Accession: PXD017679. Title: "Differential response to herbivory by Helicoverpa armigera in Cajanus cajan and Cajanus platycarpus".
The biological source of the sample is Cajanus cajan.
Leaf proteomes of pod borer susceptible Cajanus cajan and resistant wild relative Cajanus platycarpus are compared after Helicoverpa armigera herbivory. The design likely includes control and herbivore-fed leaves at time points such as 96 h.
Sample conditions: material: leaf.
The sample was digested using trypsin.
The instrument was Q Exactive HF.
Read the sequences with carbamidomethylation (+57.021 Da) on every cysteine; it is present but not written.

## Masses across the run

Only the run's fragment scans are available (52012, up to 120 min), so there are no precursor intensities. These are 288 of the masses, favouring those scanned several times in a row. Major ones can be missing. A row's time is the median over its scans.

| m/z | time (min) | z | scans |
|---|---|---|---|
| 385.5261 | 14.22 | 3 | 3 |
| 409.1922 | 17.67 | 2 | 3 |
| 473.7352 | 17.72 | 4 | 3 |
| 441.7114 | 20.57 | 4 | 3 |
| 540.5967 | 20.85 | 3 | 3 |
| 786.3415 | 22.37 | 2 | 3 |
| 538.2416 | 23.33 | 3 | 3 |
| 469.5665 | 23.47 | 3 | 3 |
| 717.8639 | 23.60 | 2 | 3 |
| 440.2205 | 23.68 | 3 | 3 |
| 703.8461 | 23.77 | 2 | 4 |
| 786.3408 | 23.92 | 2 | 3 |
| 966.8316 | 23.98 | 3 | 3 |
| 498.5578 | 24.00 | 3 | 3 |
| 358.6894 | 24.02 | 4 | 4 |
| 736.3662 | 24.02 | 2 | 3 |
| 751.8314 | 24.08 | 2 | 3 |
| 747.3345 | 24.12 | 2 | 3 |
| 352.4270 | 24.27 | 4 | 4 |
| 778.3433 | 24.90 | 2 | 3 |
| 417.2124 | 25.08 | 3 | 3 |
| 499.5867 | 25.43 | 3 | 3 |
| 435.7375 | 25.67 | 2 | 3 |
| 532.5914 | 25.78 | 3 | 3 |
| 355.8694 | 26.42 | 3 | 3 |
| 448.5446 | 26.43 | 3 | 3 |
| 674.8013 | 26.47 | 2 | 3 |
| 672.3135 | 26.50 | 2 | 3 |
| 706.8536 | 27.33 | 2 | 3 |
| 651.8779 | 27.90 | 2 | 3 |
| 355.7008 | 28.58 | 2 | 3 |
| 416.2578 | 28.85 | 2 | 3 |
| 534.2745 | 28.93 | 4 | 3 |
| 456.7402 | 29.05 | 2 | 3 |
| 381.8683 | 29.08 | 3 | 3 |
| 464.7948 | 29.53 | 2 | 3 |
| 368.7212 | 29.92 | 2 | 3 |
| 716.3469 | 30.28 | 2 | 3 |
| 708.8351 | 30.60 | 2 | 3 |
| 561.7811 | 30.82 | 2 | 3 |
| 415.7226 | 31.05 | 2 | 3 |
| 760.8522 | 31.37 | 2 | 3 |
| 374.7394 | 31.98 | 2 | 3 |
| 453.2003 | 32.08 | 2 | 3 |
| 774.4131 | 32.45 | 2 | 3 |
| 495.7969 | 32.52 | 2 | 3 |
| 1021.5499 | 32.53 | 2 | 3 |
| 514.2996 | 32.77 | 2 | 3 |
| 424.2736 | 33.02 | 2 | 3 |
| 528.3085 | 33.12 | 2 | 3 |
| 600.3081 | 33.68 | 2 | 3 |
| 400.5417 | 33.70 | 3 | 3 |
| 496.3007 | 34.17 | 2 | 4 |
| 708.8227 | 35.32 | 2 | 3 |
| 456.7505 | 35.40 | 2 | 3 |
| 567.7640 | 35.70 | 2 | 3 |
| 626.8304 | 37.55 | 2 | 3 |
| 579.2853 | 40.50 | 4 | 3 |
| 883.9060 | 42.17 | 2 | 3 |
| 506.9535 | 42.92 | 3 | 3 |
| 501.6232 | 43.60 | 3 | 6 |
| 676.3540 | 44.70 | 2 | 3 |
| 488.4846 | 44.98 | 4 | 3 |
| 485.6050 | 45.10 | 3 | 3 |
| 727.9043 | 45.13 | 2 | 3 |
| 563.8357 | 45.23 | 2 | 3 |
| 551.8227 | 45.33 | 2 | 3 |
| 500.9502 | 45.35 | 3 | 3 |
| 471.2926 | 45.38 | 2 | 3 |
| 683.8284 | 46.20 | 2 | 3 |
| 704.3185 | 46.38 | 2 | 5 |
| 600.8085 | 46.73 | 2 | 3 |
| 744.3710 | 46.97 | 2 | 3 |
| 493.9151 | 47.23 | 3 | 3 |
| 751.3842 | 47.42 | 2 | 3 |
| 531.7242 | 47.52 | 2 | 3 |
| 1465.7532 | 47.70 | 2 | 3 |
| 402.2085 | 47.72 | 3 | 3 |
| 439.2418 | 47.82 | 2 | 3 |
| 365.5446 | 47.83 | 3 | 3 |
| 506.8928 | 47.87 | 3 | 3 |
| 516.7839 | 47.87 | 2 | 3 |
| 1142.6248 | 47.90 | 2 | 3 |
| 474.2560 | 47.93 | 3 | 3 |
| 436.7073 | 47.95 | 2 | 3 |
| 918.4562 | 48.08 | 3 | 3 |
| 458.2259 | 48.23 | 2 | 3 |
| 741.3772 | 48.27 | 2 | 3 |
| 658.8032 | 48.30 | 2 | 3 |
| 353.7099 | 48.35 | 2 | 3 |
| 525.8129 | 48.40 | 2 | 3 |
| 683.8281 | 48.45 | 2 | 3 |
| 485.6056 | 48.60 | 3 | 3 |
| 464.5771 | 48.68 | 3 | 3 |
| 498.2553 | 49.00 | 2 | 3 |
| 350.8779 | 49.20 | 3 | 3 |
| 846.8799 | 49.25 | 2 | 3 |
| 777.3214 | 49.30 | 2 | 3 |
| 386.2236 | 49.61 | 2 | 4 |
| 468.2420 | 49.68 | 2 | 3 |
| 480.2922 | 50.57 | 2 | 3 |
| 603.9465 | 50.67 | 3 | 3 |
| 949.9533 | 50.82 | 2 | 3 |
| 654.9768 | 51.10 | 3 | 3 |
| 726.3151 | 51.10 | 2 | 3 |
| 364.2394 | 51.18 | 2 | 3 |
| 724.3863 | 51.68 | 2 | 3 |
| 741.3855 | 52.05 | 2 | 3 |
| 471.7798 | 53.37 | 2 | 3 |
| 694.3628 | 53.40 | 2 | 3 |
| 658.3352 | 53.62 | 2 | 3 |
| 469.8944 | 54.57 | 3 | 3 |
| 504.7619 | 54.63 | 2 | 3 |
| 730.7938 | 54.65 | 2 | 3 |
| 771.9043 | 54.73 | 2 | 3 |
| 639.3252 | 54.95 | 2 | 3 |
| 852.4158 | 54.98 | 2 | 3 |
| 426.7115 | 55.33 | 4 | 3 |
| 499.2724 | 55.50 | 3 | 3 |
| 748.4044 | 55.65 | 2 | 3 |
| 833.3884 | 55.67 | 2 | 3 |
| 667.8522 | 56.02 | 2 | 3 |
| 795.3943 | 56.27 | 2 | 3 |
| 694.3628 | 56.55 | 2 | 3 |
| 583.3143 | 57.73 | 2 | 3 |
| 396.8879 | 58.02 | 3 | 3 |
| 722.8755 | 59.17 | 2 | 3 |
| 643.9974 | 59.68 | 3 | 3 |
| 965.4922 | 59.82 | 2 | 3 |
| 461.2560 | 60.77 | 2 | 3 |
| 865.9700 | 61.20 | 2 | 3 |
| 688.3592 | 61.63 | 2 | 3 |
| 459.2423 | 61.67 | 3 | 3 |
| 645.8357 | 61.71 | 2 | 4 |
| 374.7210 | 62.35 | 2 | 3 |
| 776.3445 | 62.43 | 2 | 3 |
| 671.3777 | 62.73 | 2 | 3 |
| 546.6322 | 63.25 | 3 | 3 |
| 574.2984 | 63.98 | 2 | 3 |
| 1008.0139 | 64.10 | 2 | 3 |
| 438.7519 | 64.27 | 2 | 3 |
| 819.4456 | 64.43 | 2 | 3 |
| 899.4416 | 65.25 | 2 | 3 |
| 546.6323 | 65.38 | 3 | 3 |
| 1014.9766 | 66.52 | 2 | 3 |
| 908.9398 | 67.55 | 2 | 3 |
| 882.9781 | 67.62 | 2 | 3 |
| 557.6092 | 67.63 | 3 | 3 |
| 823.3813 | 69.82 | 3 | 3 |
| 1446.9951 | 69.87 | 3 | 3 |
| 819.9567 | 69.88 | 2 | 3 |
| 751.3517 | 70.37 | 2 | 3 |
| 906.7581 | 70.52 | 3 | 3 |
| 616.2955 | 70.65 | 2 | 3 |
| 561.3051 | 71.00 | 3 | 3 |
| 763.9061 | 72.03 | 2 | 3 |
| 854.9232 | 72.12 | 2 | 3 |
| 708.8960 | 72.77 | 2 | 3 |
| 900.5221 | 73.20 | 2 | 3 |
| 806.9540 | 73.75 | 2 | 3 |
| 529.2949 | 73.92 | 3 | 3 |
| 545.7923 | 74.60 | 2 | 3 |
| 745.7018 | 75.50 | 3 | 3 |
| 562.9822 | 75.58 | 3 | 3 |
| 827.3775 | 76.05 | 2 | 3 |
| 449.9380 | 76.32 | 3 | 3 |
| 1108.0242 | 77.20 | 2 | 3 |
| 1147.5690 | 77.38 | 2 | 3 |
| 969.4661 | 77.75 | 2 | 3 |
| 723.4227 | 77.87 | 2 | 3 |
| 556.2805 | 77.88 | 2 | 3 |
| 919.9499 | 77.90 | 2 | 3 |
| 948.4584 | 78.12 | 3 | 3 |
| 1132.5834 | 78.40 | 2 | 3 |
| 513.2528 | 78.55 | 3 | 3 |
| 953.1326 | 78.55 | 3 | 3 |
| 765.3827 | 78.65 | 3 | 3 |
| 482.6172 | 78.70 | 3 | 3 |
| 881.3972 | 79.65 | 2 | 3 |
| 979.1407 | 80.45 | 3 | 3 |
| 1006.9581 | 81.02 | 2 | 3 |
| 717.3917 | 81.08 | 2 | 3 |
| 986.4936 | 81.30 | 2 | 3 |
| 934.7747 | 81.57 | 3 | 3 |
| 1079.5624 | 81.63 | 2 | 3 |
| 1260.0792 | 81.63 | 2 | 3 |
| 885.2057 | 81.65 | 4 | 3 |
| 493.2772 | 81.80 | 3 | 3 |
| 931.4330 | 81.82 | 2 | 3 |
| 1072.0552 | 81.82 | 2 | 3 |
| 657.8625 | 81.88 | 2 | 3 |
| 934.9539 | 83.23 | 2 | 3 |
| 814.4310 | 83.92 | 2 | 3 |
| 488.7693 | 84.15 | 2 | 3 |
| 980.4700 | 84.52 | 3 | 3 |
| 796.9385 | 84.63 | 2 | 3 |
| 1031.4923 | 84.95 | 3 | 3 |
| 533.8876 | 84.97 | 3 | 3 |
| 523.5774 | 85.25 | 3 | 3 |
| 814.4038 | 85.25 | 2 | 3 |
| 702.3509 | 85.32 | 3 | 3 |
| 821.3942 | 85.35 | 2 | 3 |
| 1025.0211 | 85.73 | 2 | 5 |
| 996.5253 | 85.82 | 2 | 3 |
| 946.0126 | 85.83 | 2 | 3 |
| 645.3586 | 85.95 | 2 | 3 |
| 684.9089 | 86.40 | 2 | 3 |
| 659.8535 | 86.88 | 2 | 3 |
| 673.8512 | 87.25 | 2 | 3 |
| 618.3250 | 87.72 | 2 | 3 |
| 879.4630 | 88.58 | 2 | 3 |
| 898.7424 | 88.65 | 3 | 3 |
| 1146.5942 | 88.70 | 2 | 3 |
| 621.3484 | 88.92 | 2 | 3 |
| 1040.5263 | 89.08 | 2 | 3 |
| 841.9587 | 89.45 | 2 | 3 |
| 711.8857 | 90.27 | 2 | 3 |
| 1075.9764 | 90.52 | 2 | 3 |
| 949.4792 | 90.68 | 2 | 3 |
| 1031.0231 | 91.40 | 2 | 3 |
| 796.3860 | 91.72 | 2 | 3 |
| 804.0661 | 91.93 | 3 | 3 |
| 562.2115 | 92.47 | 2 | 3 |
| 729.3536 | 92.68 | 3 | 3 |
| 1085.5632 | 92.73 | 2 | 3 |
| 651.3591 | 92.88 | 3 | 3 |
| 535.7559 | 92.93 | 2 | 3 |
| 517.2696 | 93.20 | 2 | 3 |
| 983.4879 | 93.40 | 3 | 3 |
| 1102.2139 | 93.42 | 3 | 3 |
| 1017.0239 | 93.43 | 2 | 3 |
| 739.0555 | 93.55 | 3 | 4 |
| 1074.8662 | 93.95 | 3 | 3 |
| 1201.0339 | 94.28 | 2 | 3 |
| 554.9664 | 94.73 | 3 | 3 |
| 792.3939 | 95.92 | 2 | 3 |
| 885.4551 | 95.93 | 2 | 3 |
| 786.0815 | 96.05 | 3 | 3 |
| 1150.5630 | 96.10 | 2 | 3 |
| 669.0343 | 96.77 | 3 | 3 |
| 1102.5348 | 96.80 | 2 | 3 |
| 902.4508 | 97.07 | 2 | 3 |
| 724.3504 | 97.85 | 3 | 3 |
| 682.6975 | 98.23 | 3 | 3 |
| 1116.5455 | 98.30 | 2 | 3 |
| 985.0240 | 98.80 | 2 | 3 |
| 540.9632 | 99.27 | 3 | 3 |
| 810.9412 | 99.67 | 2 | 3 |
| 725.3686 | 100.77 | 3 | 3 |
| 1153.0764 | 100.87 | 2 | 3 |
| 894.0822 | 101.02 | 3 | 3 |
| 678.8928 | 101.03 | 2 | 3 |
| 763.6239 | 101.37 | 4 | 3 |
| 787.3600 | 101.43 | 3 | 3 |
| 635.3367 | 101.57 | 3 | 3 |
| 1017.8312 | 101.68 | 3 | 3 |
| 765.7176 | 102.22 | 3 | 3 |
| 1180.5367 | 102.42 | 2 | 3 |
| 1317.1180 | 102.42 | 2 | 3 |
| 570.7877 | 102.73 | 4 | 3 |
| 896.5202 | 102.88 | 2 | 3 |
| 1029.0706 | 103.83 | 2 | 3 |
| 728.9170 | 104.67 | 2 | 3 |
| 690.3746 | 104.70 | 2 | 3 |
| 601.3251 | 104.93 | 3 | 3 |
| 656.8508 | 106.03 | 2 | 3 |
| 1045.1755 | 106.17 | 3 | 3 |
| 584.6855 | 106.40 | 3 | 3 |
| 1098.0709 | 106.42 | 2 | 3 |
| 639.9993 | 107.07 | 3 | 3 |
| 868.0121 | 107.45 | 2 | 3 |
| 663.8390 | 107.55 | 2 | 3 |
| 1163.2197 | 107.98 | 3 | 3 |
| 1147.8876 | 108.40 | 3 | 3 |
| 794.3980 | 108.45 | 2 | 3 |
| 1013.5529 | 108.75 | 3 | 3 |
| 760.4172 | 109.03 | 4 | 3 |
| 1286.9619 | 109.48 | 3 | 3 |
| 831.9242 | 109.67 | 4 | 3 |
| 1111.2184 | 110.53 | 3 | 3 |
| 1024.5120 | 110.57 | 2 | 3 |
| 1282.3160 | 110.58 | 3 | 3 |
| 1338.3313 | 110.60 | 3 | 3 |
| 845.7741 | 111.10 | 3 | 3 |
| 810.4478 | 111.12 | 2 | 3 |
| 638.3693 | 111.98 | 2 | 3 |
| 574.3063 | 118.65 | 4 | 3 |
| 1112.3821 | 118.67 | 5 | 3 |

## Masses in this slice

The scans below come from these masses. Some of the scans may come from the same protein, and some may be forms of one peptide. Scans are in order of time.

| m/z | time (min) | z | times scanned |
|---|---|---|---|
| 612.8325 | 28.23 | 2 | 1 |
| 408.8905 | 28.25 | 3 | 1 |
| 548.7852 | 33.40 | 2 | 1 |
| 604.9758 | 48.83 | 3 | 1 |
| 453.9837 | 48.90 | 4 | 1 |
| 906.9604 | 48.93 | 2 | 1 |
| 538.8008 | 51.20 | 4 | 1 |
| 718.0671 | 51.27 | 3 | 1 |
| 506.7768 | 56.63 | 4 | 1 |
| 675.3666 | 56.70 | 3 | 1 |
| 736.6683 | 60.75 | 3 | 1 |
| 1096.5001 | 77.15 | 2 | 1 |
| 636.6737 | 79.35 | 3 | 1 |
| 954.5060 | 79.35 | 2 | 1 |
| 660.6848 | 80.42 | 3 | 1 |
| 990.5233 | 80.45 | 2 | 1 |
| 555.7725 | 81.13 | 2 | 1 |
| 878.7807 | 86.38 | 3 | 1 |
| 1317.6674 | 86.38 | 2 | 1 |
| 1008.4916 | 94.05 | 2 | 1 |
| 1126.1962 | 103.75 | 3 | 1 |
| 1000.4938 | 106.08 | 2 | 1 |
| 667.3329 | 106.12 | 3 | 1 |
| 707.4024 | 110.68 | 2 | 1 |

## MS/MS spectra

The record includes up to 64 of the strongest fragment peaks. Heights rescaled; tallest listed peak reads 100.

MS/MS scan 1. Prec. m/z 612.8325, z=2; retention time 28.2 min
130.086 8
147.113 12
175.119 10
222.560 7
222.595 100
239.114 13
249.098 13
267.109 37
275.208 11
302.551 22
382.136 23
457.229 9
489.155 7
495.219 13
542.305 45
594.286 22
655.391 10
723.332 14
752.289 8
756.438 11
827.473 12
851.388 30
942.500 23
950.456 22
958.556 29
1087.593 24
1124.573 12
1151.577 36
Likeliest peptide: HEDIVEQVKK (confident)
From: Mitochondrial-processing peptidase subunit beta (KK1_030138, A0A151S069)
Peak assignments:
- 130.086: y1-NH3
- 147.113: y1
- 239.114: a2
- 249.098: b2-H2O
- 267.109: b2
- 275.208: y2
- 382.136: b3
- 457.229: EDIV internal
- 495.219: b4
- 594.286: b5
- 723.332: b6
- 851.388: b7
- 950.456: b8
- 958.556: y8
- 1087.593: y9

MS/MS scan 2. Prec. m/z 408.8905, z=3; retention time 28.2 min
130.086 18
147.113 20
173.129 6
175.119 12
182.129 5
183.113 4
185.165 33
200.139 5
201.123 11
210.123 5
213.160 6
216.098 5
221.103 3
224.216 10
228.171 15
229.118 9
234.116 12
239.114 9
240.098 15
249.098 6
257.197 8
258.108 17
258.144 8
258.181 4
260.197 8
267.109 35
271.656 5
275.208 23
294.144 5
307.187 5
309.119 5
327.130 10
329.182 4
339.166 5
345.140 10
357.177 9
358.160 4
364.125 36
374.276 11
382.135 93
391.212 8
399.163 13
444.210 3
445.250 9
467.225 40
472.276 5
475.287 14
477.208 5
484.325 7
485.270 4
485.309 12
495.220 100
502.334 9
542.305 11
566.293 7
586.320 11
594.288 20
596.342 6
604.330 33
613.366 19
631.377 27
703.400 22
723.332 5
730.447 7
The same neutral mass as scan 1, at another charge and at about the same time. Shared peaks include that scan's b2, b3, b4, b5, b6, y1 and y2.
Likeliest peptide: HEDIVEQVKK (confident)
From: Mitochondrial-processing peptidase subunit beta (KK1_030138, A0A151S069)
Peak assignments:
- 130.086: y1-NH3
- 147.113: y1
- 185.165: IV-CO internal
- 201.123: DI-CO internal
- 213.160: IV internal
- 228.171: VK internal
- 229.118: DI internal
- 239.114: a2
- 240.098: EQ-H2O internal
- 249.098: b2-H2O
- 257.197: y2-H2O
- 258.108: EQ internal
- 258.181: y2-NH3
- 267.109: b2
- 275.208: y2
- 307.187: y5-H2O^2
- 339.166: VEQ-H2O internal
- 357.177: VEQ internal
- 358.160: EDI internal
- 364.125: b3-H2O
- 374.276: y3
- 382.135: b3
- 467.225: a4
- 477.208: b4-H2O
- 484.325: y4-H2O
- 485.270: EQVK internal
- 485.309: y4-NH3
- 495.220: b4
- 502.334: y4
- 566.293: a5
- 594.288: b5
- 613.366: y5-H2O
- 631.377: y5
- 723.332: b6
- 730.447: y6

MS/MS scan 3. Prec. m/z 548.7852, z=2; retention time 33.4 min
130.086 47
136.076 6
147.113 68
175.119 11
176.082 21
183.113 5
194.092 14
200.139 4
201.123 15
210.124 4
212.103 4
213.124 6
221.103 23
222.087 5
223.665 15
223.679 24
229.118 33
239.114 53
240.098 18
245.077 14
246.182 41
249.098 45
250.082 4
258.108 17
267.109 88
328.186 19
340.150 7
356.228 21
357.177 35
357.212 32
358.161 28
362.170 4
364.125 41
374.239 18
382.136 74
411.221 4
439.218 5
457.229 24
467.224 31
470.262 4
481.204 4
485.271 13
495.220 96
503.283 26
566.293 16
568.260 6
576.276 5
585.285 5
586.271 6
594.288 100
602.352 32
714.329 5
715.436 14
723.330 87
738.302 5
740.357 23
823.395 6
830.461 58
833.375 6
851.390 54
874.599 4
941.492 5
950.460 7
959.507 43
Against scan 2, this peptide measures about 128.09 Da lighter. Recurring here: scan 2's b2, b3, b4, b5, b6 and y1. Moved by the same mass: that scan's y3 to 246.182 (y2 here), y4 to 374.239 (y3 here), y5 to 503.283 (y4 here), y6 to 602.352 (y5 here).
Likeliest peptide: HEDIVEQVK (confident)
From: Mitochondrial-processing peptidase subunit beta (KK1_030138, A0A151S069)
Peak assignments:
- 130.086: y1-NH3
- 147.113: y1
- 201.123: DI-CO internal
- 229.118: DI internal
- 239.114: a2
- 240.098: EQ-H2O internal
- 245.077: ED internal
- 246.182: y2
- 249.098: b2-H2O
- 258.108: EQ internal
- 267.109: b2
- 328.186: DIV internal
- 340.150: EDI-H2O internal
- 356.228: y3-H2O
- 357.177: VEQ internal
- 357.212: y3-NH3
- 358.161: EDI internal
- 362.170: b6^2
- 364.125: b3-H2O
- 374.239: y3
- 382.136: b3
- 457.229: EDIV internal
- 467.224: b8-NH3^2
- 470.262: IVEQ internal
- 485.271: y4-H2O
- 495.220: b4
- 503.283: y4
- 566.293: a5
- 576.276: b5-H2O
- 594.288: b5
- 602.352: y5
- 715.436: y6
- 723.330: b6
- 823.395: a7
- 830.461: y7
- 833.375: b7-H2O
- 851.390: b7
- 941.492: y8-H2O
- 950.460: b8
- 959.507: y8

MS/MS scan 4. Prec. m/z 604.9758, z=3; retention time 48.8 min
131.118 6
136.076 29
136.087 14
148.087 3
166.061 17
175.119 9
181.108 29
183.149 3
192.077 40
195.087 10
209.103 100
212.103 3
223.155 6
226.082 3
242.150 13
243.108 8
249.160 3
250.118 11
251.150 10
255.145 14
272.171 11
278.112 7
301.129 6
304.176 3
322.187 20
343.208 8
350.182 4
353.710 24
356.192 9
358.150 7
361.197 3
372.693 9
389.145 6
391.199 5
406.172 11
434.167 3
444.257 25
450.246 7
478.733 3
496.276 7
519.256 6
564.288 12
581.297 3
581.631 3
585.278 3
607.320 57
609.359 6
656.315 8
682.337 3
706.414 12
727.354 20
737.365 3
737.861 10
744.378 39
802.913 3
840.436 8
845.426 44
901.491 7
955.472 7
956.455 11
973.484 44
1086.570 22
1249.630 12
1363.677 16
Likeliest peptide: AHLQNYIQTHYTAPR (confident)
From: Mitochondrial-processing peptidase subunit beta (KK1_030138, A0A151S069)
Peak assignments:
- 136.076: imm Y
- 175.119: y1
- 181.108: a2
- 209.103: b2
- 223.155: HL-CO internal
- 242.150: LQ internal
- 243.108: QN internal
- 250.118: NY-CO internal
- 251.150: HL internal
- 255.145: y2-NH3
- 272.171: y2
- 278.112: NY internal
- 301.129: HY internal
- 304.176: b3-H2O
- 322.187: b3
- 343.208: y3
- 356.192: LQN internal
- 372.693: y6^2
- 391.199: NYI internal
- 406.172: QNY internal
- 444.257: y4
- 450.246: b4
- 478.733: y8-NH3^2
- 519.256: LQNY internal
- 564.288: b5
- 581.297: y14^3
- 581.631: y14^3 isotope
- 607.320: y5
- 682.337: y11^2
- 727.354: b6
- 737.365: y12-H2O^2
- 737.861: y12-NH3^2
- 744.378: y6
- 802.913: y13^2
- 840.436: b7
- 845.426: y7
- 955.472: y8-H2O
- 956.455: y8-NH3
- 973.484: y8
- 1086.570: y9
- 1249.630: y10
- 1363.677: y11

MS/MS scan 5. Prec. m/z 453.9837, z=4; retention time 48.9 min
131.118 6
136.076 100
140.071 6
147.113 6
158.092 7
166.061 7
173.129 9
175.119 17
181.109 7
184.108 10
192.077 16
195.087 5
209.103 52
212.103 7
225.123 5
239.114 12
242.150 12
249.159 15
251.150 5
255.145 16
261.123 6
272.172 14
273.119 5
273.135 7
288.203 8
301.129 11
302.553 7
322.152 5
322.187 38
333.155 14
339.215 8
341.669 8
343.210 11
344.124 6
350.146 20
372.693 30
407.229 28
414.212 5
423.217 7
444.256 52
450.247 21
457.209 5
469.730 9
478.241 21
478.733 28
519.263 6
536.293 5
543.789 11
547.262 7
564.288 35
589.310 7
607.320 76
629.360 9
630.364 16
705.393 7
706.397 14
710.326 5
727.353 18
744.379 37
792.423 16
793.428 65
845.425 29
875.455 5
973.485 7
Same neutral mass as scan 4, at another charge and at about the same time. The peaks in common include scan 4's y2, y3, y4, y5, y6, y6^2, y7 and y8.
Likeliest peptide: AHLQNYIQTHYTAPR (confident)
From: Mitochondrial-processing peptidase subunit beta (KK1_030138, A0A151S069)
Peak assignments:
- 136.076: imm Y
- 158.092: y1-NH3
- 175.119: y1
- 181.109: a2
- 209.103: b2
- 239.114: TH internal
- 242.150: LQ internal
- 251.150: HL internal
- 255.145: y2-NH3
- 272.172: y2
- 273.135: HY-CO internal
- 301.129: HY internal
- 322.187: b3
- 343.210: y3
- 372.693: y6^2
- 414.212: y7-H2O^2
- 423.217: y7^2
- 444.256: y4
- 450.247: b4
- 478.241: y8-H2O^2
- 478.733: y8-NH3^2
- 536.293: a5
- 543.789: y9^2
- 547.262: b5-NH3
- 564.288: b5
- 589.310: y5-H2O
- 607.320: y5
- 710.326: b6-NH3
- 727.353: b6
- 744.379: y6
- 845.425: y7
- 973.485: y8

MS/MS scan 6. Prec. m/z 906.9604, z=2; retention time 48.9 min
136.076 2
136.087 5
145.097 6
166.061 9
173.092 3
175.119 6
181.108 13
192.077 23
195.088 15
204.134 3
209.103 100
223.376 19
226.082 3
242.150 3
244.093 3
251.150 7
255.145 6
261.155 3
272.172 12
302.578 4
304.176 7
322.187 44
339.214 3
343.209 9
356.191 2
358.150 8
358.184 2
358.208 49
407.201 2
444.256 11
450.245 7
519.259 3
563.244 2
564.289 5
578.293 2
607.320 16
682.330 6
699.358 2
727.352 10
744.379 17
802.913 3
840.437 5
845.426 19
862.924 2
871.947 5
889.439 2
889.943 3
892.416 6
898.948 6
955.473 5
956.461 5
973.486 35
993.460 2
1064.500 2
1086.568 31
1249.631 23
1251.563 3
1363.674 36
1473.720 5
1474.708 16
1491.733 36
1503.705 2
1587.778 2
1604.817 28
Same neutral mass as scan 5, in a different charge state and at about the same time. The peaks in common include that scan's y1, y2, y3, y4, y5, y6, y7 and y8.
Likeliest peptide: AHLQNYIQTHYTAPR (confident)
From: Mitochondrial-processing peptidase subunit beta (KK1_030138, A0A151S069)
Peak assignments:
- 136.076: imm Y
- 145.097: TA-CO internal
- 173.092: TA internal
- 175.119: y1
- 181.108: a2
- 209.103: b2
- 242.150: LQ internal
- 251.150: HL internal
- 255.145: y2-NH3
- 272.172: y2
- 304.176: b3-H2O
- 322.187: b3
- 343.209: y3
- 356.191: LQN internal
- 444.256: y4
- 450.245: b4
- 519.259: LQNY internal
- 564.289: b5
- 607.320: y5
- 699.358: a6
- 727.352: b6
- 744.379: y6
- 802.913: y13^2
- 840.437: b7
- 845.426: y7
- 862.924: y14-NH3^2
- 955.473: y8-H2O
- 956.461: y8-NH3
- 973.486: y8
- 1086.568: y9
- 1249.631: y10
- 1363.674: y11
- 1473.720: y12-H2O
- 1474.708: y12-NH3
- 1491.733: y12
- 1587.778: y13-NH3
- 1604.817: y13

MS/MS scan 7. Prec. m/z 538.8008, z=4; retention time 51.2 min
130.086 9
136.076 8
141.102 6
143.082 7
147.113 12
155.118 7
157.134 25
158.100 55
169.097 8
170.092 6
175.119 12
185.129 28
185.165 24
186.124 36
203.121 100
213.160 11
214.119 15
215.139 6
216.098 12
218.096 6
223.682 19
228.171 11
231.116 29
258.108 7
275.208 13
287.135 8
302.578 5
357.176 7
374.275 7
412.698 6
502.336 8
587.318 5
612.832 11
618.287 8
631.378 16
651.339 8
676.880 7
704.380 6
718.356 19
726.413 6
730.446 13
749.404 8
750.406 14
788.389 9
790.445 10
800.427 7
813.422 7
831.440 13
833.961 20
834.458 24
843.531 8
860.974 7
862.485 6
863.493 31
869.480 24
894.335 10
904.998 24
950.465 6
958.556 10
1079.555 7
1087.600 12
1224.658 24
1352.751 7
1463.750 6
Against scan 1, the neutral mass is about 927.52 Da heavier. Shared peaks include scan 1's y1, y2, y8 and y9.
Likeliest peptide: MVIAASGAVKHEDIVEQVKK (confident)
From: Mitochondrial-processing peptidase subunit beta (KK1_030138, A0A151S069)
Peak assignments:
- 130.086: y1-NH3
- 143.082: AA internal
- 147.113: y1
- 157.134: IA-CO internal
- 185.129: IA internal
- 185.165: VI-CO internal
- 203.121: a2
- 213.160: VI internal
- 216.098: ASG internal
- 228.171: VK internal
- 231.116: b2
- 258.108: EQ internal
- 275.208: y2
- 287.135: AASG internal
- 357.176: VEQ internal
- 374.275: y3
- 502.336: y4
- 612.832: y10^2
- 631.378: y5
- 676.880: y11^2
- 726.413: y12^2
- 730.446: y6
- 790.445: y14^2
- 800.427: b9
- 833.961: y15^2
- 834.458: y15^2 isotope
- 843.531: y7
- 860.974: y16-NH3^2
- 869.480: y16^2
- 904.998: y17^2
- 958.556: y8
- 1087.600: y9
- 1224.658: y10
- 1352.751: y11

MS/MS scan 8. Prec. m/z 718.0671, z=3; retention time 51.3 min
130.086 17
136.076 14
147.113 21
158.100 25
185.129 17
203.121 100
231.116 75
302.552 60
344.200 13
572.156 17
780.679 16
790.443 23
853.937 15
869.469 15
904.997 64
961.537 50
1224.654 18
Same neutral mass as scan 7, at another charge and at about the same time. Recurring here: scan 7's b2, y1, y10, y14^2, y16^2 and y17^2.
Likeliest peptide: MVIAASGAVKHEDIVEQVKK (fairly confident)
From: Mitochondrial-processing peptidase subunit beta (KK1_030138, A0A151S069)
Peak assignments:
- 130.086: y1-NH3
- 147.113: y1
- 185.129: IA internal
- 203.121: a2
- 231.116: b2
- 344.200: b3
- 790.443: y14^2
- 869.469: y16^2
- 904.997: y17^2
- 961.537: y18^2
- 1224.654: y10

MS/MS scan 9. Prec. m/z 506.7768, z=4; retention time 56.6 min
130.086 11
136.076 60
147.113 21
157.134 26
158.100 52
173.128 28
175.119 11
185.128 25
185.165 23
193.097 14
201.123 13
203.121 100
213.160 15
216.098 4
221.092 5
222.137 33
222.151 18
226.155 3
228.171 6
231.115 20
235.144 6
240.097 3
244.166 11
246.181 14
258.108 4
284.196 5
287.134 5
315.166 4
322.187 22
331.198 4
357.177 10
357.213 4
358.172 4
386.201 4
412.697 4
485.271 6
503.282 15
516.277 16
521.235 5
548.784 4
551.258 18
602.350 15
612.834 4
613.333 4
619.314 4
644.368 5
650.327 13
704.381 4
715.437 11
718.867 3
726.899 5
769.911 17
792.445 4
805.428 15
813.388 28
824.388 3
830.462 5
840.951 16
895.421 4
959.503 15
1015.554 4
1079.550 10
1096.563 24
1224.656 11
Compared with scan 7, this peptide measures about 128.10 Da lighter. Recurring here: that scan's b2 and y1. Moved by the same mass: that scan's y3 to 246.181 (y2 here), y5 to 503.282 (y4 here), y6 to 602.350 (y5 here), y7 to 715.437 (y6 here), y8 to 830.462 (y7 here).
Likeliest peptide: MVIAASGAVKHEDIVEQVK (confident)
From: Mitochondrial-processing peptidase subunit beta (KK1_030138, A0A151S069)
Peak assignments:
- 130.086: y1-NH3
- 147.113: y1
- 203.121: a2
- 216.098: ASG internal
- 228.171: y2-H2O
- 231.115: b2
- 246.181: y2
- 284.196: VIA internal
- 287.134: AASG internal
- 315.166: SGAV internal
- 357.177: VEQ internal
- 357.213: y3-NH3
- 485.271: y4-H2O
- 503.282: y4
- 548.784: y9^2
- 602.350: y5
- 612.834: y10^2
- 613.333: y10^2 isotope
- 715.437: y6
- 769.911: y14^2
- 805.428: y15^2
- 830.462: y7
- 840.951: y16^2
- 959.503: y8
- 1096.563: y9
- 1224.656: y10

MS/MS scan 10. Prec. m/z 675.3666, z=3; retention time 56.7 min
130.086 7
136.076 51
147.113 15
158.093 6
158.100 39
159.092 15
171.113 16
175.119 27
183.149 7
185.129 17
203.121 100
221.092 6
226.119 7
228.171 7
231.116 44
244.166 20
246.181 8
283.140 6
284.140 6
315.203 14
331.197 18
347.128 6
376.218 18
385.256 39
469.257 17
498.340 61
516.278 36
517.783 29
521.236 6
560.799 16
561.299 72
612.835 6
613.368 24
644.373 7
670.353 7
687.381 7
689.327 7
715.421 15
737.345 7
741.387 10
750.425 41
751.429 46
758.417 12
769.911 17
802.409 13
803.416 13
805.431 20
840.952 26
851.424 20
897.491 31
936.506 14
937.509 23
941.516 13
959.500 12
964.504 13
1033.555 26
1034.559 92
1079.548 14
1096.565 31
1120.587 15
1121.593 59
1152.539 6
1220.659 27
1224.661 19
The same neutral mass as scan 9, at another charge and at about the same time. Shared peaks include scan 9's y2, y8, y9, y10, y10^2, y14^2, y15^2 and y16^2.
Likeliest peptide: MVIAASGAVKHEDIVEQVK (confident)
From: Mitochondrial-processing peptidase subunit beta (KK1_030138, A0A151S069)
Peak assignments:
- 130.086: y1-NH3
- 147.113: y1
- 203.121: a2
- 228.171: y2-H2O
- 231.116: b2
- 246.181: y2
- 612.835: y10^2
- 769.911: y14^2
- 805.431: y15^2
- 840.952: y16^2
- 897.491: y17^2
- 959.500: y8
- 1079.548: y9-NH3
- 1096.565: y9
- 1224.661: y10

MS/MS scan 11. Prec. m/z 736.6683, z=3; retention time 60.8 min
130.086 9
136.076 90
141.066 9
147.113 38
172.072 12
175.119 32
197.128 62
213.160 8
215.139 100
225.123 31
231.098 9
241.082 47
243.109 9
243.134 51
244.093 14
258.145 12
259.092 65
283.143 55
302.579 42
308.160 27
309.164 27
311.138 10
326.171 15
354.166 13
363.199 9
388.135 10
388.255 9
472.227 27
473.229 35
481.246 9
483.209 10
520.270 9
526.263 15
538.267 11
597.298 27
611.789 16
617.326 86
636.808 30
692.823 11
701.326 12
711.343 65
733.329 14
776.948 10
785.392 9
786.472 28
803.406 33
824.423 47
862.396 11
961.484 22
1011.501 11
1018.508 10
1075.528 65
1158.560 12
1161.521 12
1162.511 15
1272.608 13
Likeliest peptide: ELEEEIENM[Oxidation]GGHLNAYTSR (confident)
From: Mitochondrial-processing peptidase subunit beta (KK1_030138, A0A151S069)
Peak assignments:
- 136.076: imm Y
- 175.119: y1
- 215.139: a2
- 225.123: b2-H2O
- 231.098: EE-CO internal
- 241.082: EE-H2O internal
- 243.134: b2
- 244.093: EN internal
- 259.092: EE internal
- 354.166: b3-H2O
- 363.199: y3
- 388.135: EEE internal
- 481.246: y8^2
- 483.209: b4-H2O
- 526.263: y4
- 538.267: y10^2
- 597.298: y5
- 611.789: y11^2
- 701.326: y13-CH4SO^2
- 711.343: y6
- 733.329: y13^2
- 824.423: y7
- 961.484: y8
- 1018.508: y9
- 1075.528: y10
- 1158.560: y11-CH4SO
- 1272.608: y12-CH4SO

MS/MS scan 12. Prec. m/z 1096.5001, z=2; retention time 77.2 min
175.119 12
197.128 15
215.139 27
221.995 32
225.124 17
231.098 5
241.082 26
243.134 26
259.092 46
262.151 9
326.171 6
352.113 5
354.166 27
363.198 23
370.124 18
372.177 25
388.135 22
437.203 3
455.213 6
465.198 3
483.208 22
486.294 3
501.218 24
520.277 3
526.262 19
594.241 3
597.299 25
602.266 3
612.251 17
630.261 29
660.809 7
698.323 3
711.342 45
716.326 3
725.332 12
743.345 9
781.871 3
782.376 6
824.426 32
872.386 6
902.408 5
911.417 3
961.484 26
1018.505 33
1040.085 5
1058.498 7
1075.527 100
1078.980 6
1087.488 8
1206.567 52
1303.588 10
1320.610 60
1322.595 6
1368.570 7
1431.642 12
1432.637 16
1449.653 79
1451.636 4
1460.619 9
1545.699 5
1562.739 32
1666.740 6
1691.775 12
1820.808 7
Compared with scan 11, this peptide measures about 16.00 Da lighter. Shared peaks include that scan's y3, y4, y5, y6, y7, y8, y9 and y10. Shifted by that mass, divided by the ion's charge: that scan's y13^2 to 725.332.
Likeliest peptide: ELEEEIENMGGHLNAYTSR (confident)
From: Mitochondrial-processing peptidase subunit beta (KK1_030138, A0A151S069)
Peak assignments:
- 175.119: y1
- 215.139: a2
- 225.124: b2-H2O
- 231.098: EE-CO internal
- 241.082: EE-H2O internal
- 243.134: b2
- 259.092: EE internal
- 262.151: y2
- 354.166: b3-H2O
- 363.198: y3
- 370.124: EEE-H2O internal
- 372.177: b3
- 388.135: EEE internal
- 483.208: b4-H2O
- 501.218: b4
- 526.262: y4
- 597.299: y5
- 602.266: a5
- 612.251: b5-H2O
- 630.261: b5
- 660.809: y12^2
- 711.342: y6
- 716.326: y13-H2O^2
- 725.332: y13^2
- 743.345: b6
- 781.871: y14^2
- 824.426: y7
- 872.386: b7
- 902.408: y16-NH3^2
- 961.484: y8
- 1018.505: y9
- 1058.498: y10-NH3
- 1075.527: y10
- 1087.488: precursor-H2O^2
- 1206.567: y11
- 1303.588: y12-NH3
- 1320.610: y12
- 1368.570: b12
- 1431.642: y13-H2O
- 1432.637: y13-NH3
- 1449.653: y13
- 1545.699: y14-NH3
- 1562.739: y14
- 1666.740: b15
- 1691.775: y15
- 1820.808: y16

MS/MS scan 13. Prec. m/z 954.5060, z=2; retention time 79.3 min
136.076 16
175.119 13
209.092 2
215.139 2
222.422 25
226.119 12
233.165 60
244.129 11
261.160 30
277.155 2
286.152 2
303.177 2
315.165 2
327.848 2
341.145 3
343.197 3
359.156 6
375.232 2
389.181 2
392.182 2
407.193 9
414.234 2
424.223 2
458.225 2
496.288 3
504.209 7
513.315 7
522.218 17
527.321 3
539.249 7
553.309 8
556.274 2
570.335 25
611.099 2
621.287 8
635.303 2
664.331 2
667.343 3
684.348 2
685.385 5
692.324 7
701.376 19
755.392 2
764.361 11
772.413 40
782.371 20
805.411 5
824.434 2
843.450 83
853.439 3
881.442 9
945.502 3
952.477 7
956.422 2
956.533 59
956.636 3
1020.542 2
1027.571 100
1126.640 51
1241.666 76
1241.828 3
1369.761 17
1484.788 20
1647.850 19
Likeliest peptide: FIYDKDVAIAAMGPIQR (confident)
From: Mitochondrial-processing peptidase subunit beta (KK1_030138, A0A151S069)
Peak assignments:
- 136.076: imm Y
- 175.119: y1
- 233.165: a2
- 244.129: DK internal
- 261.160: b2
- 277.155: IY internal
- 286.152: y2-NH3
- 303.177: y2
- 343.197: KDV internal
- 359.156: DKD internal
- 392.182: IYD internal
- 407.193: YDK internal
- 414.234: KDVA internal
- 424.223: b3
- 458.225: DKDV internal
- 496.288: y4-NH3
- 513.315: y4
- 522.218: YDKD internal
- 539.249: b4
- 553.309: y5-NH3
- 570.335: y5
- 667.343: b5
- 684.348: y6-NH3
- 685.385: y13^2
- 701.376: y6
- 755.392: y7-NH3
- 764.361: b6-H2O
- 772.413: y7
- 782.371: b6
- 824.434: y15^2
- 843.450: y8
- 853.439: a7
- 881.442: b7
- 945.502: precursor-H2O^2
- 952.477: b8
- 956.533: y9
- 1027.571: y10
- 1126.640: y11
- 1241.666: y12
- 1369.761: y13
- 1484.788: y14
- 1647.850: y15

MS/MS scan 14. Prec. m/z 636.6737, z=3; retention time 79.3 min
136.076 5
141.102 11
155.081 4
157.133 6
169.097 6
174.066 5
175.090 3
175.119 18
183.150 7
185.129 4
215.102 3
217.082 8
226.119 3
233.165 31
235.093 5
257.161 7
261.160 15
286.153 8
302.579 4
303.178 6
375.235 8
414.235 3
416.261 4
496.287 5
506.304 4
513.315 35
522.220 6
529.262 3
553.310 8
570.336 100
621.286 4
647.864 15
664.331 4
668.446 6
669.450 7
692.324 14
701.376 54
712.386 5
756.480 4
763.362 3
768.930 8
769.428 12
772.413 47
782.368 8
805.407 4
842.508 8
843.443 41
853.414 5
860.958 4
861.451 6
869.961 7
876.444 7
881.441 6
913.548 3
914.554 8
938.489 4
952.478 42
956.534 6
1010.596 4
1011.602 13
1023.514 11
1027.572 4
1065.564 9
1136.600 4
The same neutral mass as scan 13, in a different charge state and at about the same time. Recurring here: that scan's y2, y4, y5, y6, y7, y8, y9 and y10.
Likeliest peptide: FIYDKDVAIAAMGPIQR (confident)
From: Mitochondrial-processing peptidase subunit beta (KK1_030138, A0A151S069)
Peak assignments:
- 136.076: imm Y
- 155.081: GP internal
- 157.133: AI-CO internal
- 175.119: y1
- 185.129: AI internal
- 215.102: DV internal
- 233.165: a2
- 257.161: y4^2
- 261.160: b2
- 286.153: y2-NH3
- 303.178: y2
- 414.235: KDVA internal
- 416.261: y3
- 496.287: y4-NH3
- 513.315: y4
- 522.220: YDKD internal
- 553.310: y5-NH3
- 570.336: y5
- 701.376: y6
- 772.413: y7
- 782.368: b6
- 843.443: y8
- 881.441: b7
- 952.478: b8
- 956.534: y9
- 1027.572: y10
- 1065.564: b9
- 1136.600: b10
Likely also present: IFPASSPAILVR/2 at m/z 635.88, with y6 668.446, y8 842.508, y9 913.548, y10 1010.596

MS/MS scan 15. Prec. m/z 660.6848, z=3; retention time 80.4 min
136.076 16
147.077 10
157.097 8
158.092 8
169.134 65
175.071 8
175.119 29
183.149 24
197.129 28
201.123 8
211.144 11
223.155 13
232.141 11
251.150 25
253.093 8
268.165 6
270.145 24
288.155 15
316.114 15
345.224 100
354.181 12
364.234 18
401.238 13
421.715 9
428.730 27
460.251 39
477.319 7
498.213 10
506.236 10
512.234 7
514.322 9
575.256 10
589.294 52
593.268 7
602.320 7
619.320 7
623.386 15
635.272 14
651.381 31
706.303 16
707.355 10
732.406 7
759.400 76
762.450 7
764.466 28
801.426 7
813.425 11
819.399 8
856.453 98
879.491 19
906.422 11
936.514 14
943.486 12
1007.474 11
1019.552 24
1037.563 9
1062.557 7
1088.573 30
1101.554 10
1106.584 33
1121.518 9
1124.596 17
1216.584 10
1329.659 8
Likeliest peptide: SSLLLHIDGTSPVAEDIGR (confident)
From: Mitochondrial-processing peptidase subunit beta (KK1_030138, A0A151S069)
Peak assignments:
- 147.077: a2
- 158.092: y1-NH3
- 169.134: PV-CO internal
- 175.071: b2
- 175.119: y1
- 197.129: PV internal
- 201.123: SL internal
- 223.155: LH-CO internal
- 232.141: y2
- 251.150: LH internal
- 268.165: PVA internal
- 270.145: b3-H2O
- 288.155: b3
- 316.114: AED internal
- 345.224: y3
- 364.234: LLH internal
- 401.238: b4
- 428.730: y8^2
- 460.251: y4
- 477.319: LLLH internal
- 512.234: PVAED internal
- 514.322: b5
- 589.294: y5
- 602.320: b12-H2O^2
- 623.386: a6
- 651.381: b6
- 759.400: y7
- 764.466: b7
- 856.453: y8
- 879.491: b8
- 936.514: b9
- 943.486: y9
- 1019.552: b10-H2O
- 1037.563: b10
- 1101.554: y11
- 1106.584: b11-H2O
- 1124.596: b11
- 1216.584: y12
- 1329.659: y13

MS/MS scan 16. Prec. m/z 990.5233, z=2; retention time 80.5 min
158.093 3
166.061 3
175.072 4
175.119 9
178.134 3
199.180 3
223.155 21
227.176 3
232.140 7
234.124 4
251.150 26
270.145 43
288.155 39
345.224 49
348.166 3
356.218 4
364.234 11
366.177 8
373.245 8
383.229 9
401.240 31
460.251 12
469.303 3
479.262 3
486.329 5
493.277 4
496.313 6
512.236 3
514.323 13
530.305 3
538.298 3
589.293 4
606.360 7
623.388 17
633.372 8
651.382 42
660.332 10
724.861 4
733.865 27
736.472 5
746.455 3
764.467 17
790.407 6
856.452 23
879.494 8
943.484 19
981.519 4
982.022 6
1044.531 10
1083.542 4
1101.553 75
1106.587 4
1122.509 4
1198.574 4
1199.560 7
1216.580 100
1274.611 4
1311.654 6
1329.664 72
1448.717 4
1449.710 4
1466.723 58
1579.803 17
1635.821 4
The same neutral mass as scan 15, at another charge and at about the same time. The peaks in common include scan 15's y3, y4, y5, y8, y9, y11, y12 and y13.
Likeliest peptide: SSLLLHIDGTSPVAEDIGR (confident)
From: Mitochondrial-processing peptidase subunit beta (KK1_030138, A0A151S069)
Peak assignments:
- 158.093: y1-NH3
- 175.072: b2
- 175.119: y1
- 199.180: LL-CO internal
- 223.155: LH-CO internal
- 227.176: LL internal
- 232.140: y2
- 251.150: LH internal
- 270.145: b3-H2O
- 288.155: b3
- 345.224: y3
- 364.234: LLH internal
- 366.177: HID internal
- 373.245: a4
- 383.229: b4-H2O
- 401.240: b4
- 460.251: y4
- 479.262: LHID internal
- 486.329: a5
- 496.313: b5-H2O
- 512.236: PVAED internal
- 514.323: b5
- 589.293: y5
- 623.388: a6
- 633.372: b6-H2O
- 651.382: b6
- 660.332: y6
- 724.861: y14-H2O^2
- 733.865: y14^2
- 736.472: a7
- 746.455: b7-H2O
- 764.467: b7
- 790.407: y15^2
- 856.452: y8
- 879.494: b8
- 943.484: y9
- 981.519: precursor-H2O^2
- 982.022: precursor-H2O^2 isotope
- 1044.531: y10
- 1083.542: y11-H2O
- 1101.553: y11
- 1106.587: b11-H2O
- 1198.574: y12-H2O
- 1199.560: y12-NH3
- 1216.580: y12
- 1311.654: y13-H2O
- 1329.664: y13
- 1448.717: y14-H2O
- 1449.710: y14-H2O isotope
- 1466.723: y14
- 1579.803: y15
- 1635.821: b16

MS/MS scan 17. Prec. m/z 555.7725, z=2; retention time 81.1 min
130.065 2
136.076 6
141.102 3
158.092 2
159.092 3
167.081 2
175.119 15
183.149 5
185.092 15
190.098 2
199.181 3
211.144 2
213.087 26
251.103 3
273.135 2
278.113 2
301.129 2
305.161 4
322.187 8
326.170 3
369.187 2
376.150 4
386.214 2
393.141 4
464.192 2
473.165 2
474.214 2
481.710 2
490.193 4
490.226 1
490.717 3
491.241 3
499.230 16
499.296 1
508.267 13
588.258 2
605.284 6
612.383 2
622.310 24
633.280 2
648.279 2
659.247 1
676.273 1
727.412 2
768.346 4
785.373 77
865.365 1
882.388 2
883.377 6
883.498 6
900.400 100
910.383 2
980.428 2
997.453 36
Likeliest peptide: LPDYNWFR (confident)
From: Mitochondrial-processing peptidase subunit beta (KK1_030138, A0A151S069)
Peak assignments:
- 136.076: imm Y
- 158.092: y1-NH3
- 159.092: imm W
- 175.119: y1
- 183.149: a2
- 185.092: PD-CO internal
- 211.144: b2
- 213.087: PD internal
- 273.135: NW-CO internal
- 278.113: YN internal
- 301.129: NW internal
- 305.161: y2-NH3
- 322.187: y2
- 326.170: b3
- 376.150: PDY internal
- 393.141: DYN internal
- 464.192: YNW internal
- 490.193: PDYN internal
- 490.226: y7-H2O^2
- 490.717: y7-NH3^2
- 491.241: y3-NH3
- 499.230: y7^2
- 508.267: y3
- 605.284: y4-NH3
- 622.310: y4
- 676.273: PDYNW internal
- 768.346: y5-NH3
- 785.373: y5
- 882.388: y6-H2O
- 883.377: y6-NH3
- 900.400: y6
- 980.428: y7-NH3
- 997.453: y7
Likely also present: IIGVDLLPNR/2 at m/z 555.34, with y3 386.214, y4 499.296, y5 612.383, y6 727.412, y8 883.498

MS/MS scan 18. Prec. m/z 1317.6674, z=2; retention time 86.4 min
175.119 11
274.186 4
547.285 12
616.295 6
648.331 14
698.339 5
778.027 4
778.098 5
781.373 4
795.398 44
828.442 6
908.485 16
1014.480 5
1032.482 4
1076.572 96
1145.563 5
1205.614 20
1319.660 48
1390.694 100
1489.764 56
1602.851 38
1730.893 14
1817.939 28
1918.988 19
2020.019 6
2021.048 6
Likeliest peptide: LSTDPTTTSQLVANEPAIFTGSEVR (confident)
From: Mitochondrial-processing peptidase subunit beta (KK1_030138, A0A151S069)
Peak assignments:
- 175.119: y1
- 274.186: y2
- 547.285: y5
- 616.295: PTTTSQ internal
- 648.331: y6
- 698.339: b7-H2O
- 795.398: y7
- 908.485: y8
- 1014.480: b10-H2O
- 1032.482: b10
- 1076.572: y10
- 1145.563: b11
- 1205.614: y11
- 1319.660: y12
- 1390.694: y13
- 1489.764: y14
- 1602.851: y15
- 1730.893: y16
- 1817.939: y17
- 1918.988: y18
- 2020.019: y19

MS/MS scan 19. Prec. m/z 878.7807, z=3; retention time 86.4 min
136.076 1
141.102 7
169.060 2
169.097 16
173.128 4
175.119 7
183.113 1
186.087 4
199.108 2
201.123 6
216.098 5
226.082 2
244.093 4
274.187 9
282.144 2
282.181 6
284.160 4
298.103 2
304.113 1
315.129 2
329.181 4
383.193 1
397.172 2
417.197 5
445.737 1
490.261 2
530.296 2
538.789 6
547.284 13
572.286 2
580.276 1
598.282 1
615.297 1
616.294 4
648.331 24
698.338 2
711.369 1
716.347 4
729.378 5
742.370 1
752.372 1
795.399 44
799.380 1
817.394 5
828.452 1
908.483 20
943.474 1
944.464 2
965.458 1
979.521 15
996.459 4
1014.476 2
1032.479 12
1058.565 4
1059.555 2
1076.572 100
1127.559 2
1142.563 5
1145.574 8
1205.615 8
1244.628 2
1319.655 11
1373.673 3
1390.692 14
The same neutral mass as scan 18, at another charge and at about the same time. Recurring here: scan 18's y5, y6, y7, y8, y10, y11, y12 and y13.
Likeliest peptide: LSTDPTTTSQLVANEPAIFTGSEVR (confident)
From: Mitochondrial-processing peptidase subunit beta (KK1_030138, A0A151S069)
Peak assignments:
- 141.102: PA-CO internal
- 169.097: PA internal
- 173.128: a2
- 175.119: y1
- 183.113: b2-H2O
- 186.087: AN internal
- 199.108: PT internal
- 201.123: b2
- 216.098: SQ internal
- 226.082: NE-H2O internal
- 244.093: NE internal
- 274.187: y2
- 282.181: PAI internal
- 284.160: b3-H2O
- 304.113: STD internal
- 315.129: ANE internal
- 329.181: SQL internal
- 417.197: b4
- 445.737: y8-H2O^2
- 490.261: y4
- 530.296: PAIFT internal
- 538.789: y10^2
- 547.284: y5
- 615.297: b6
- 616.294: PTTTSQ internal
- 648.331: y6
- 698.338: b7-H2O
- 716.347: b7
- 795.399: y7
- 799.380: b8-H2O
- 817.394: b8
- 908.483: y8
- 979.521: y9
- 1014.476: b10-H2O
- 1032.479: b10
- 1058.565: y10-H2O
- 1059.555: y10-NH3
- 1076.572: y10
- 1127.559: b11-H2O
- 1145.574: b11
- 1205.615: y11
- 1244.628: b12
- 1319.655: y12
- 1373.673: y13-NH3
- 1390.692: y13

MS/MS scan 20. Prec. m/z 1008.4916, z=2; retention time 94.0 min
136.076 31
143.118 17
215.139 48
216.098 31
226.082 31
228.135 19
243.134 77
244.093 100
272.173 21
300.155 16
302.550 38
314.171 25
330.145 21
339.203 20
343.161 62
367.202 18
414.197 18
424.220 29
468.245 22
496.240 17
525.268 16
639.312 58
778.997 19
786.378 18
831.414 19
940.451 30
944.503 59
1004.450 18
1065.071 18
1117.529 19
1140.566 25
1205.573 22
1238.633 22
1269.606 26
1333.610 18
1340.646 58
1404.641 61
Likeliest peptide: VGINEVAESIM[Oxidation]AFNTNYK (fairly confident)
From: Mitochondrial-processing peptidase subunit beta (KK1_030138, A0A151S069)
Peak assignments:
- 136.076: imm Y
- 300.155: EVA internal
- 343.161: NEV internal
- 367.202: b4-NH3
- 414.197: GINE internal
- 424.220: y3
- 496.240: b5-NH3
- 525.268: y4
- 639.312: y5
- 786.378: y6
- 940.451: y8-CH4SO
- 1004.450: y8
- 1117.529: y9
- 1140.566: y10-CH4SO
- 1269.606: y11-CH4SO
- 1333.610: y11
- 1340.646: y12-CH4SO
- 1404.641: y12

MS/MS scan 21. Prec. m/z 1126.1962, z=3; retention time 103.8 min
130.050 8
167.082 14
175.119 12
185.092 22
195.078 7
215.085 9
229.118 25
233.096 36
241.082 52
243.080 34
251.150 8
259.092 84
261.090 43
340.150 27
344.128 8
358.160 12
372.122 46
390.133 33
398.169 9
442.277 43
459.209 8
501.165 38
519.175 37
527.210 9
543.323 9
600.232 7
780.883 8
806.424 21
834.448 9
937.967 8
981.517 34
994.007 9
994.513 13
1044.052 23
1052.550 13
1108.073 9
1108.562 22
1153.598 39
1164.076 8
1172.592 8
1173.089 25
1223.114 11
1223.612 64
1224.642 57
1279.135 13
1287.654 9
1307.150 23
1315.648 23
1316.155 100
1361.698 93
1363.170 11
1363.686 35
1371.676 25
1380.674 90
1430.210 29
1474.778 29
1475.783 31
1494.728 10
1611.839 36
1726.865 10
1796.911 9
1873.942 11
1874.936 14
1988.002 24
Likeliest peptide: EMEEVEGQTEEVIFDHLHATAFQYTPLGR (confident)
From: Mitochondrial-processing peptidase subunit beta (KK1_030138, A0A151S069)
Peak assignments:
- 175.119: y1
- 229.118: EV internal
- 233.096: a2
- 241.082: EE-H2O internal
- 243.080: b2-H2O
- 251.150: HL internal
- 259.092: EE internal
- 261.090: b2
- 340.150: EEV-H2O internal
- 358.160: EEV internal
- 372.122: b3-H2O
- 390.133: b3
- 442.277: y4
- 459.209: TEEV internal
- 501.165: b4-H2O
- 519.175: b4
- 543.323: y5
- 600.232: b5-H2O
- 806.424: y14^2
- 834.448: y7
- 981.517: y8
- 994.007: y17^2
- 994.513: y17^2 isotope
- 1052.550: y9
- 1108.073: y19^2
- 1153.598: y10
- 1164.076: y20-NH3^2
- 1172.592: y20^2
- 1223.114: y21^2
- 1224.642: y11
- 1307.150: y23-NH3^2
- 1315.648: y23^2
- 1361.698: y12
- 1371.676: y24-NH3^2
- 1474.778: y13
- 1475.783: y13 isotope
- 1611.839: y14
- 1726.865: y15
- 1873.942: y16
- 1874.936: y16 isotope

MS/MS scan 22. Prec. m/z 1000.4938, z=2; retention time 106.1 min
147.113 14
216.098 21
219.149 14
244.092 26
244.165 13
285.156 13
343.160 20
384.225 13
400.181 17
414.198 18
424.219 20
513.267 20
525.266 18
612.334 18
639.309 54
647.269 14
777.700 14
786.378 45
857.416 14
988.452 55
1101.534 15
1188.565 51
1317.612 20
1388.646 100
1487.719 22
Against scan 20, the neutral mass is about 16.00 Da lighter. Shared peaks include scan 20's y3, y4, y5 and y6. Moved by the same mass: that scan's y8 to 988.452, y9 to 1101.534, y11 to 1317.612, y12 to 1388.646.
Likeliest peptide: VGINEVAESIMAFNTNYK (confident)
From: Mitochondrial-processing peptidase subunit beta (KK1_030138, A0A151S069)
Peak assignments:
- 147.113: y1
- 216.098: NT internal
- 244.092: NE internal
- 285.156: GIN internal
- 343.160: NEV internal
- 384.225: b4
- 414.198: GINE internal
- 424.219: y3
- 513.267: b5
- 525.266: y4
- 612.334: b6
- 639.309: y5
- 786.378: y6
- 857.416: y7
- 988.452: y8
- 1101.534: y9
- 1188.565: y10
- 1317.612: y11
- 1388.646: y12
- 1487.719: y13

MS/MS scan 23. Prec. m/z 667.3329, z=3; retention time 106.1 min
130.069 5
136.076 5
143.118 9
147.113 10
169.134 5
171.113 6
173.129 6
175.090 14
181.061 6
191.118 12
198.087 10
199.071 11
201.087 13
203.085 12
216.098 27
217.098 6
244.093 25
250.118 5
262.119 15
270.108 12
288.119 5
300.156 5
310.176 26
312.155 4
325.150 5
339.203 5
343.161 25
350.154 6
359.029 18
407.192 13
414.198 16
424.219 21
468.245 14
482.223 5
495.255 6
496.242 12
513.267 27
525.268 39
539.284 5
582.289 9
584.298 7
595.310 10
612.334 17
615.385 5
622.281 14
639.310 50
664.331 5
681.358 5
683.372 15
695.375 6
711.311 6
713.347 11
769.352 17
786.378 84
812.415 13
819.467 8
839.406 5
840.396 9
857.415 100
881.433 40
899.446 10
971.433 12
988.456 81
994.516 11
Same neutral mass as scan 22, at another charge and at about the same time. Shared peaks include scan 22's b6, y1, y3, y4, y5, y6, y7 and y8.
Likeliest peptide: VGINEVAESIMAFNTNYK (confident)
From: Mitochondrial-processing peptidase subunit beta (KK1_030138, A0A151S069)
Peak assignments:
- 136.076: imm Y
- 143.118: GI-CO internal
- 147.113: y1
- 171.113: GI internal
- 175.090: MA-CO internal
- 198.087: NT-H2O internal
- 201.087: AE internal
- 203.085: MA internal
- 216.098: NT internal
- 244.093: NE internal
- 262.119: FN internal
- 270.108: AES-H2O internal
- 288.119: AES internal
- 300.156: EVA internal
- 310.176: y2
- 325.150: NEV-H2O internal
- 343.161: NEV internal
- 350.154: MAF internal
- 407.192: y3-NH3
- 414.198: GINE internal
- 424.219: y3
- 495.255: b5-H2O
- 496.242: b5-NH3
- 513.267: b5
- 525.268: y4
- 595.310: b6-NH3
- 612.334: b6
- 622.281: y5-NH3
- 639.310: y5
- 683.372: b7
- 769.352: y6-NH3
- 786.378: y6
- 812.415: b8
- 839.406: y7-H2O
- 840.396: y7-NH3
- 857.415: y7
- 881.433: b9-H2O
- 899.446: b9
- 971.433: y8-NH3
- 988.456: y8
- 994.516: b10-H2O

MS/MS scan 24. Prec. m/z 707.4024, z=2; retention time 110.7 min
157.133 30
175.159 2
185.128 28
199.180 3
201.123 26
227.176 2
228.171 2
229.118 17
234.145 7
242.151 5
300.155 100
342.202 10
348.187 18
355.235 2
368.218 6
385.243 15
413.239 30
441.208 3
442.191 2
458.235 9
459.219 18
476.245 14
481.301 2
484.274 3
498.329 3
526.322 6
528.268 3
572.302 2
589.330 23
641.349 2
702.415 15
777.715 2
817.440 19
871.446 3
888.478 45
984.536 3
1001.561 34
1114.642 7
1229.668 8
Likeliest peptide: ALDILADILQNSK (confident)
From: a variant or close relative of Mitochondrial-processing peptidase subunit beta (KK1_030138, A0A151S069)
Peak assignments:
- 157.133: a2
- 185.128: b2
- 199.180: IL-CO internal
- 201.123: LD-CO internal
- 227.176: IL internal
- 229.118: LD internal
- 234.145: y2
- 242.151: LQ internal
- 300.155: b3
- 342.202: LDI internal
- 348.187: y3
- 355.235: ILQ internal
- 385.243: a4
- 413.239: b4
- 458.235: y4-H2O
- 459.219: y4-NH3
- 476.245: y4
- 498.329: a5
- 526.322: b5
- 572.302: y5-NH3
- 589.330: y5
- 702.415: y6
- 817.440: y7
- 871.446: y8-NH3
- 888.478: y8
- 984.536: y9-NH3
- 1001.561: y9
- 1114.642: y10
- 1229.668: y11

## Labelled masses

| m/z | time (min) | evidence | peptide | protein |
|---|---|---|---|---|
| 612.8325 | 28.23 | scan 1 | HEDIVEQVKK | Mitochondrial-processing peptidase subunit beta (A0A151S069) |
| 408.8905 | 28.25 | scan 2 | HEDIVEQVKK | Mitochondrial-processing peptidase subunit beta (A0A151S069) |
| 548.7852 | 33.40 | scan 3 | HEDIVEQVK | Mitochondrial-processing peptidase subunit beta (A0A151S069) |
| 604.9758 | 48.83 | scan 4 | AHLQNYIQTHYTAPR | Mitochondrial-processing peptidase subunit beta (A0A151S069) |
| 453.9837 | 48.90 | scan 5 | AHLQNYIQTHYTAPR | Mitochondrial-processing peptidase subunit beta (A0A151S069) |
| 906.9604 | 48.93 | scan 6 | AHLQNYIQTHYTAPR | Mitochondrial-processing peptidase subunit beta (A0A151S069) |
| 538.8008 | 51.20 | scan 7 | MVIAASGAVKHEDIVEQVKK | Mitochondrial-processing peptidase subunit beta (A0A151S069) |
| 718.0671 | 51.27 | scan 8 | MVIAASGAVKHEDIVEQVKK | Mitochondrial-processing peptidase subunit beta (A0A151S069) |
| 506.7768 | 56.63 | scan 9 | MVIAASGAVKHEDIVEQVK | Mitochondrial-processing peptidase subunit beta (A0A151S069) |
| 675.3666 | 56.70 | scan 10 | MVIAASGAVKHEDIVEQVK | Mitochondrial-processing peptidase subunit beta (A0A151S069) |
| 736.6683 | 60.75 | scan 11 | ELEEEIENM[Oxidation]GGHLNAYTSR | Mitochondrial-processing peptidase subunit beta (A0A151S069) |
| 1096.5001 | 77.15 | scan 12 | ELEEEIENMGGHLNAYTSR | Mitochondrial-processing peptidase subunit beta (A0A151S069) |
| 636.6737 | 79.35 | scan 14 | FIYDKDVAIAAMGPIQR | Mitochondrial-processing peptidase subunit beta (A0A151S069) |
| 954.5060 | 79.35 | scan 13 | FIYDKDVAIAAMGPIQR | Mitochondrial-processing peptidase subunit beta (A0A151S069) |
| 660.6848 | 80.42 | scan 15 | SSLLLHIDGTSPVAEDIGR | Mitochondrial-processing peptidase subunit beta (A0A151S069) |
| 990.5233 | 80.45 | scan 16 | SSLLLHIDGTSPVAEDIGR | Mitochondrial-processing peptidase subunit beta (A0A151S069) |
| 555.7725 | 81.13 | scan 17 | LPDYNWFR | Mitochondrial-processing peptidase subunit beta (A0A151S069) |
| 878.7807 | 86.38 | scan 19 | LSTDPTTTSQLVANEPAIFTGSEVR | Mitochondrial-processing peptidase subunit beta (A0A151S069) |
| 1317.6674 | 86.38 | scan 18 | LSTDPTTTSQLVANEPAIFTGSEVR | Mitochondrial-processing peptidase subunit beta (A0A151S069) |
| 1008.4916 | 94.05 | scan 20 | VGINEVAESIM[Oxidation]AFNTNYK | Mitochondrial-processing peptidase subunit beta (A0A151S069) |
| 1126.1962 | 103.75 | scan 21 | EMEEVEGQTEEVIFDHLHATAFQYTPLGR | Mitochondrial-processing peptidase subunit beta (A0A151S069) |
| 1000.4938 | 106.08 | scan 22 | VGINEVAESIMAFNTNYK | Mitochondrial-processing peptidase subunit beta (A0A151S069) |
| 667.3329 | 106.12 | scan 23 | VGINEVAESIMAFNTNYK | Mitochondrial-processing peptidase subunit beta (A0A151S069) |
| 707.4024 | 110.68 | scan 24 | ALDILADILQNSK | a variant or close relative of Mitochondrial-processing peptidase subunit beta (A0A151S069) |

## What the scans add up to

- Scans 1, 2, 3, 4, 5, 6, 7, 8, 9, 10, 11, 12, 13, 14, 15, 16, 17, 18, 19, 20, 21, 22, 23 and 24: 13 peptides of Mitochondrial-processing peptidase subunit beta (KK1_030138, A0A151S069) or of its close relatives.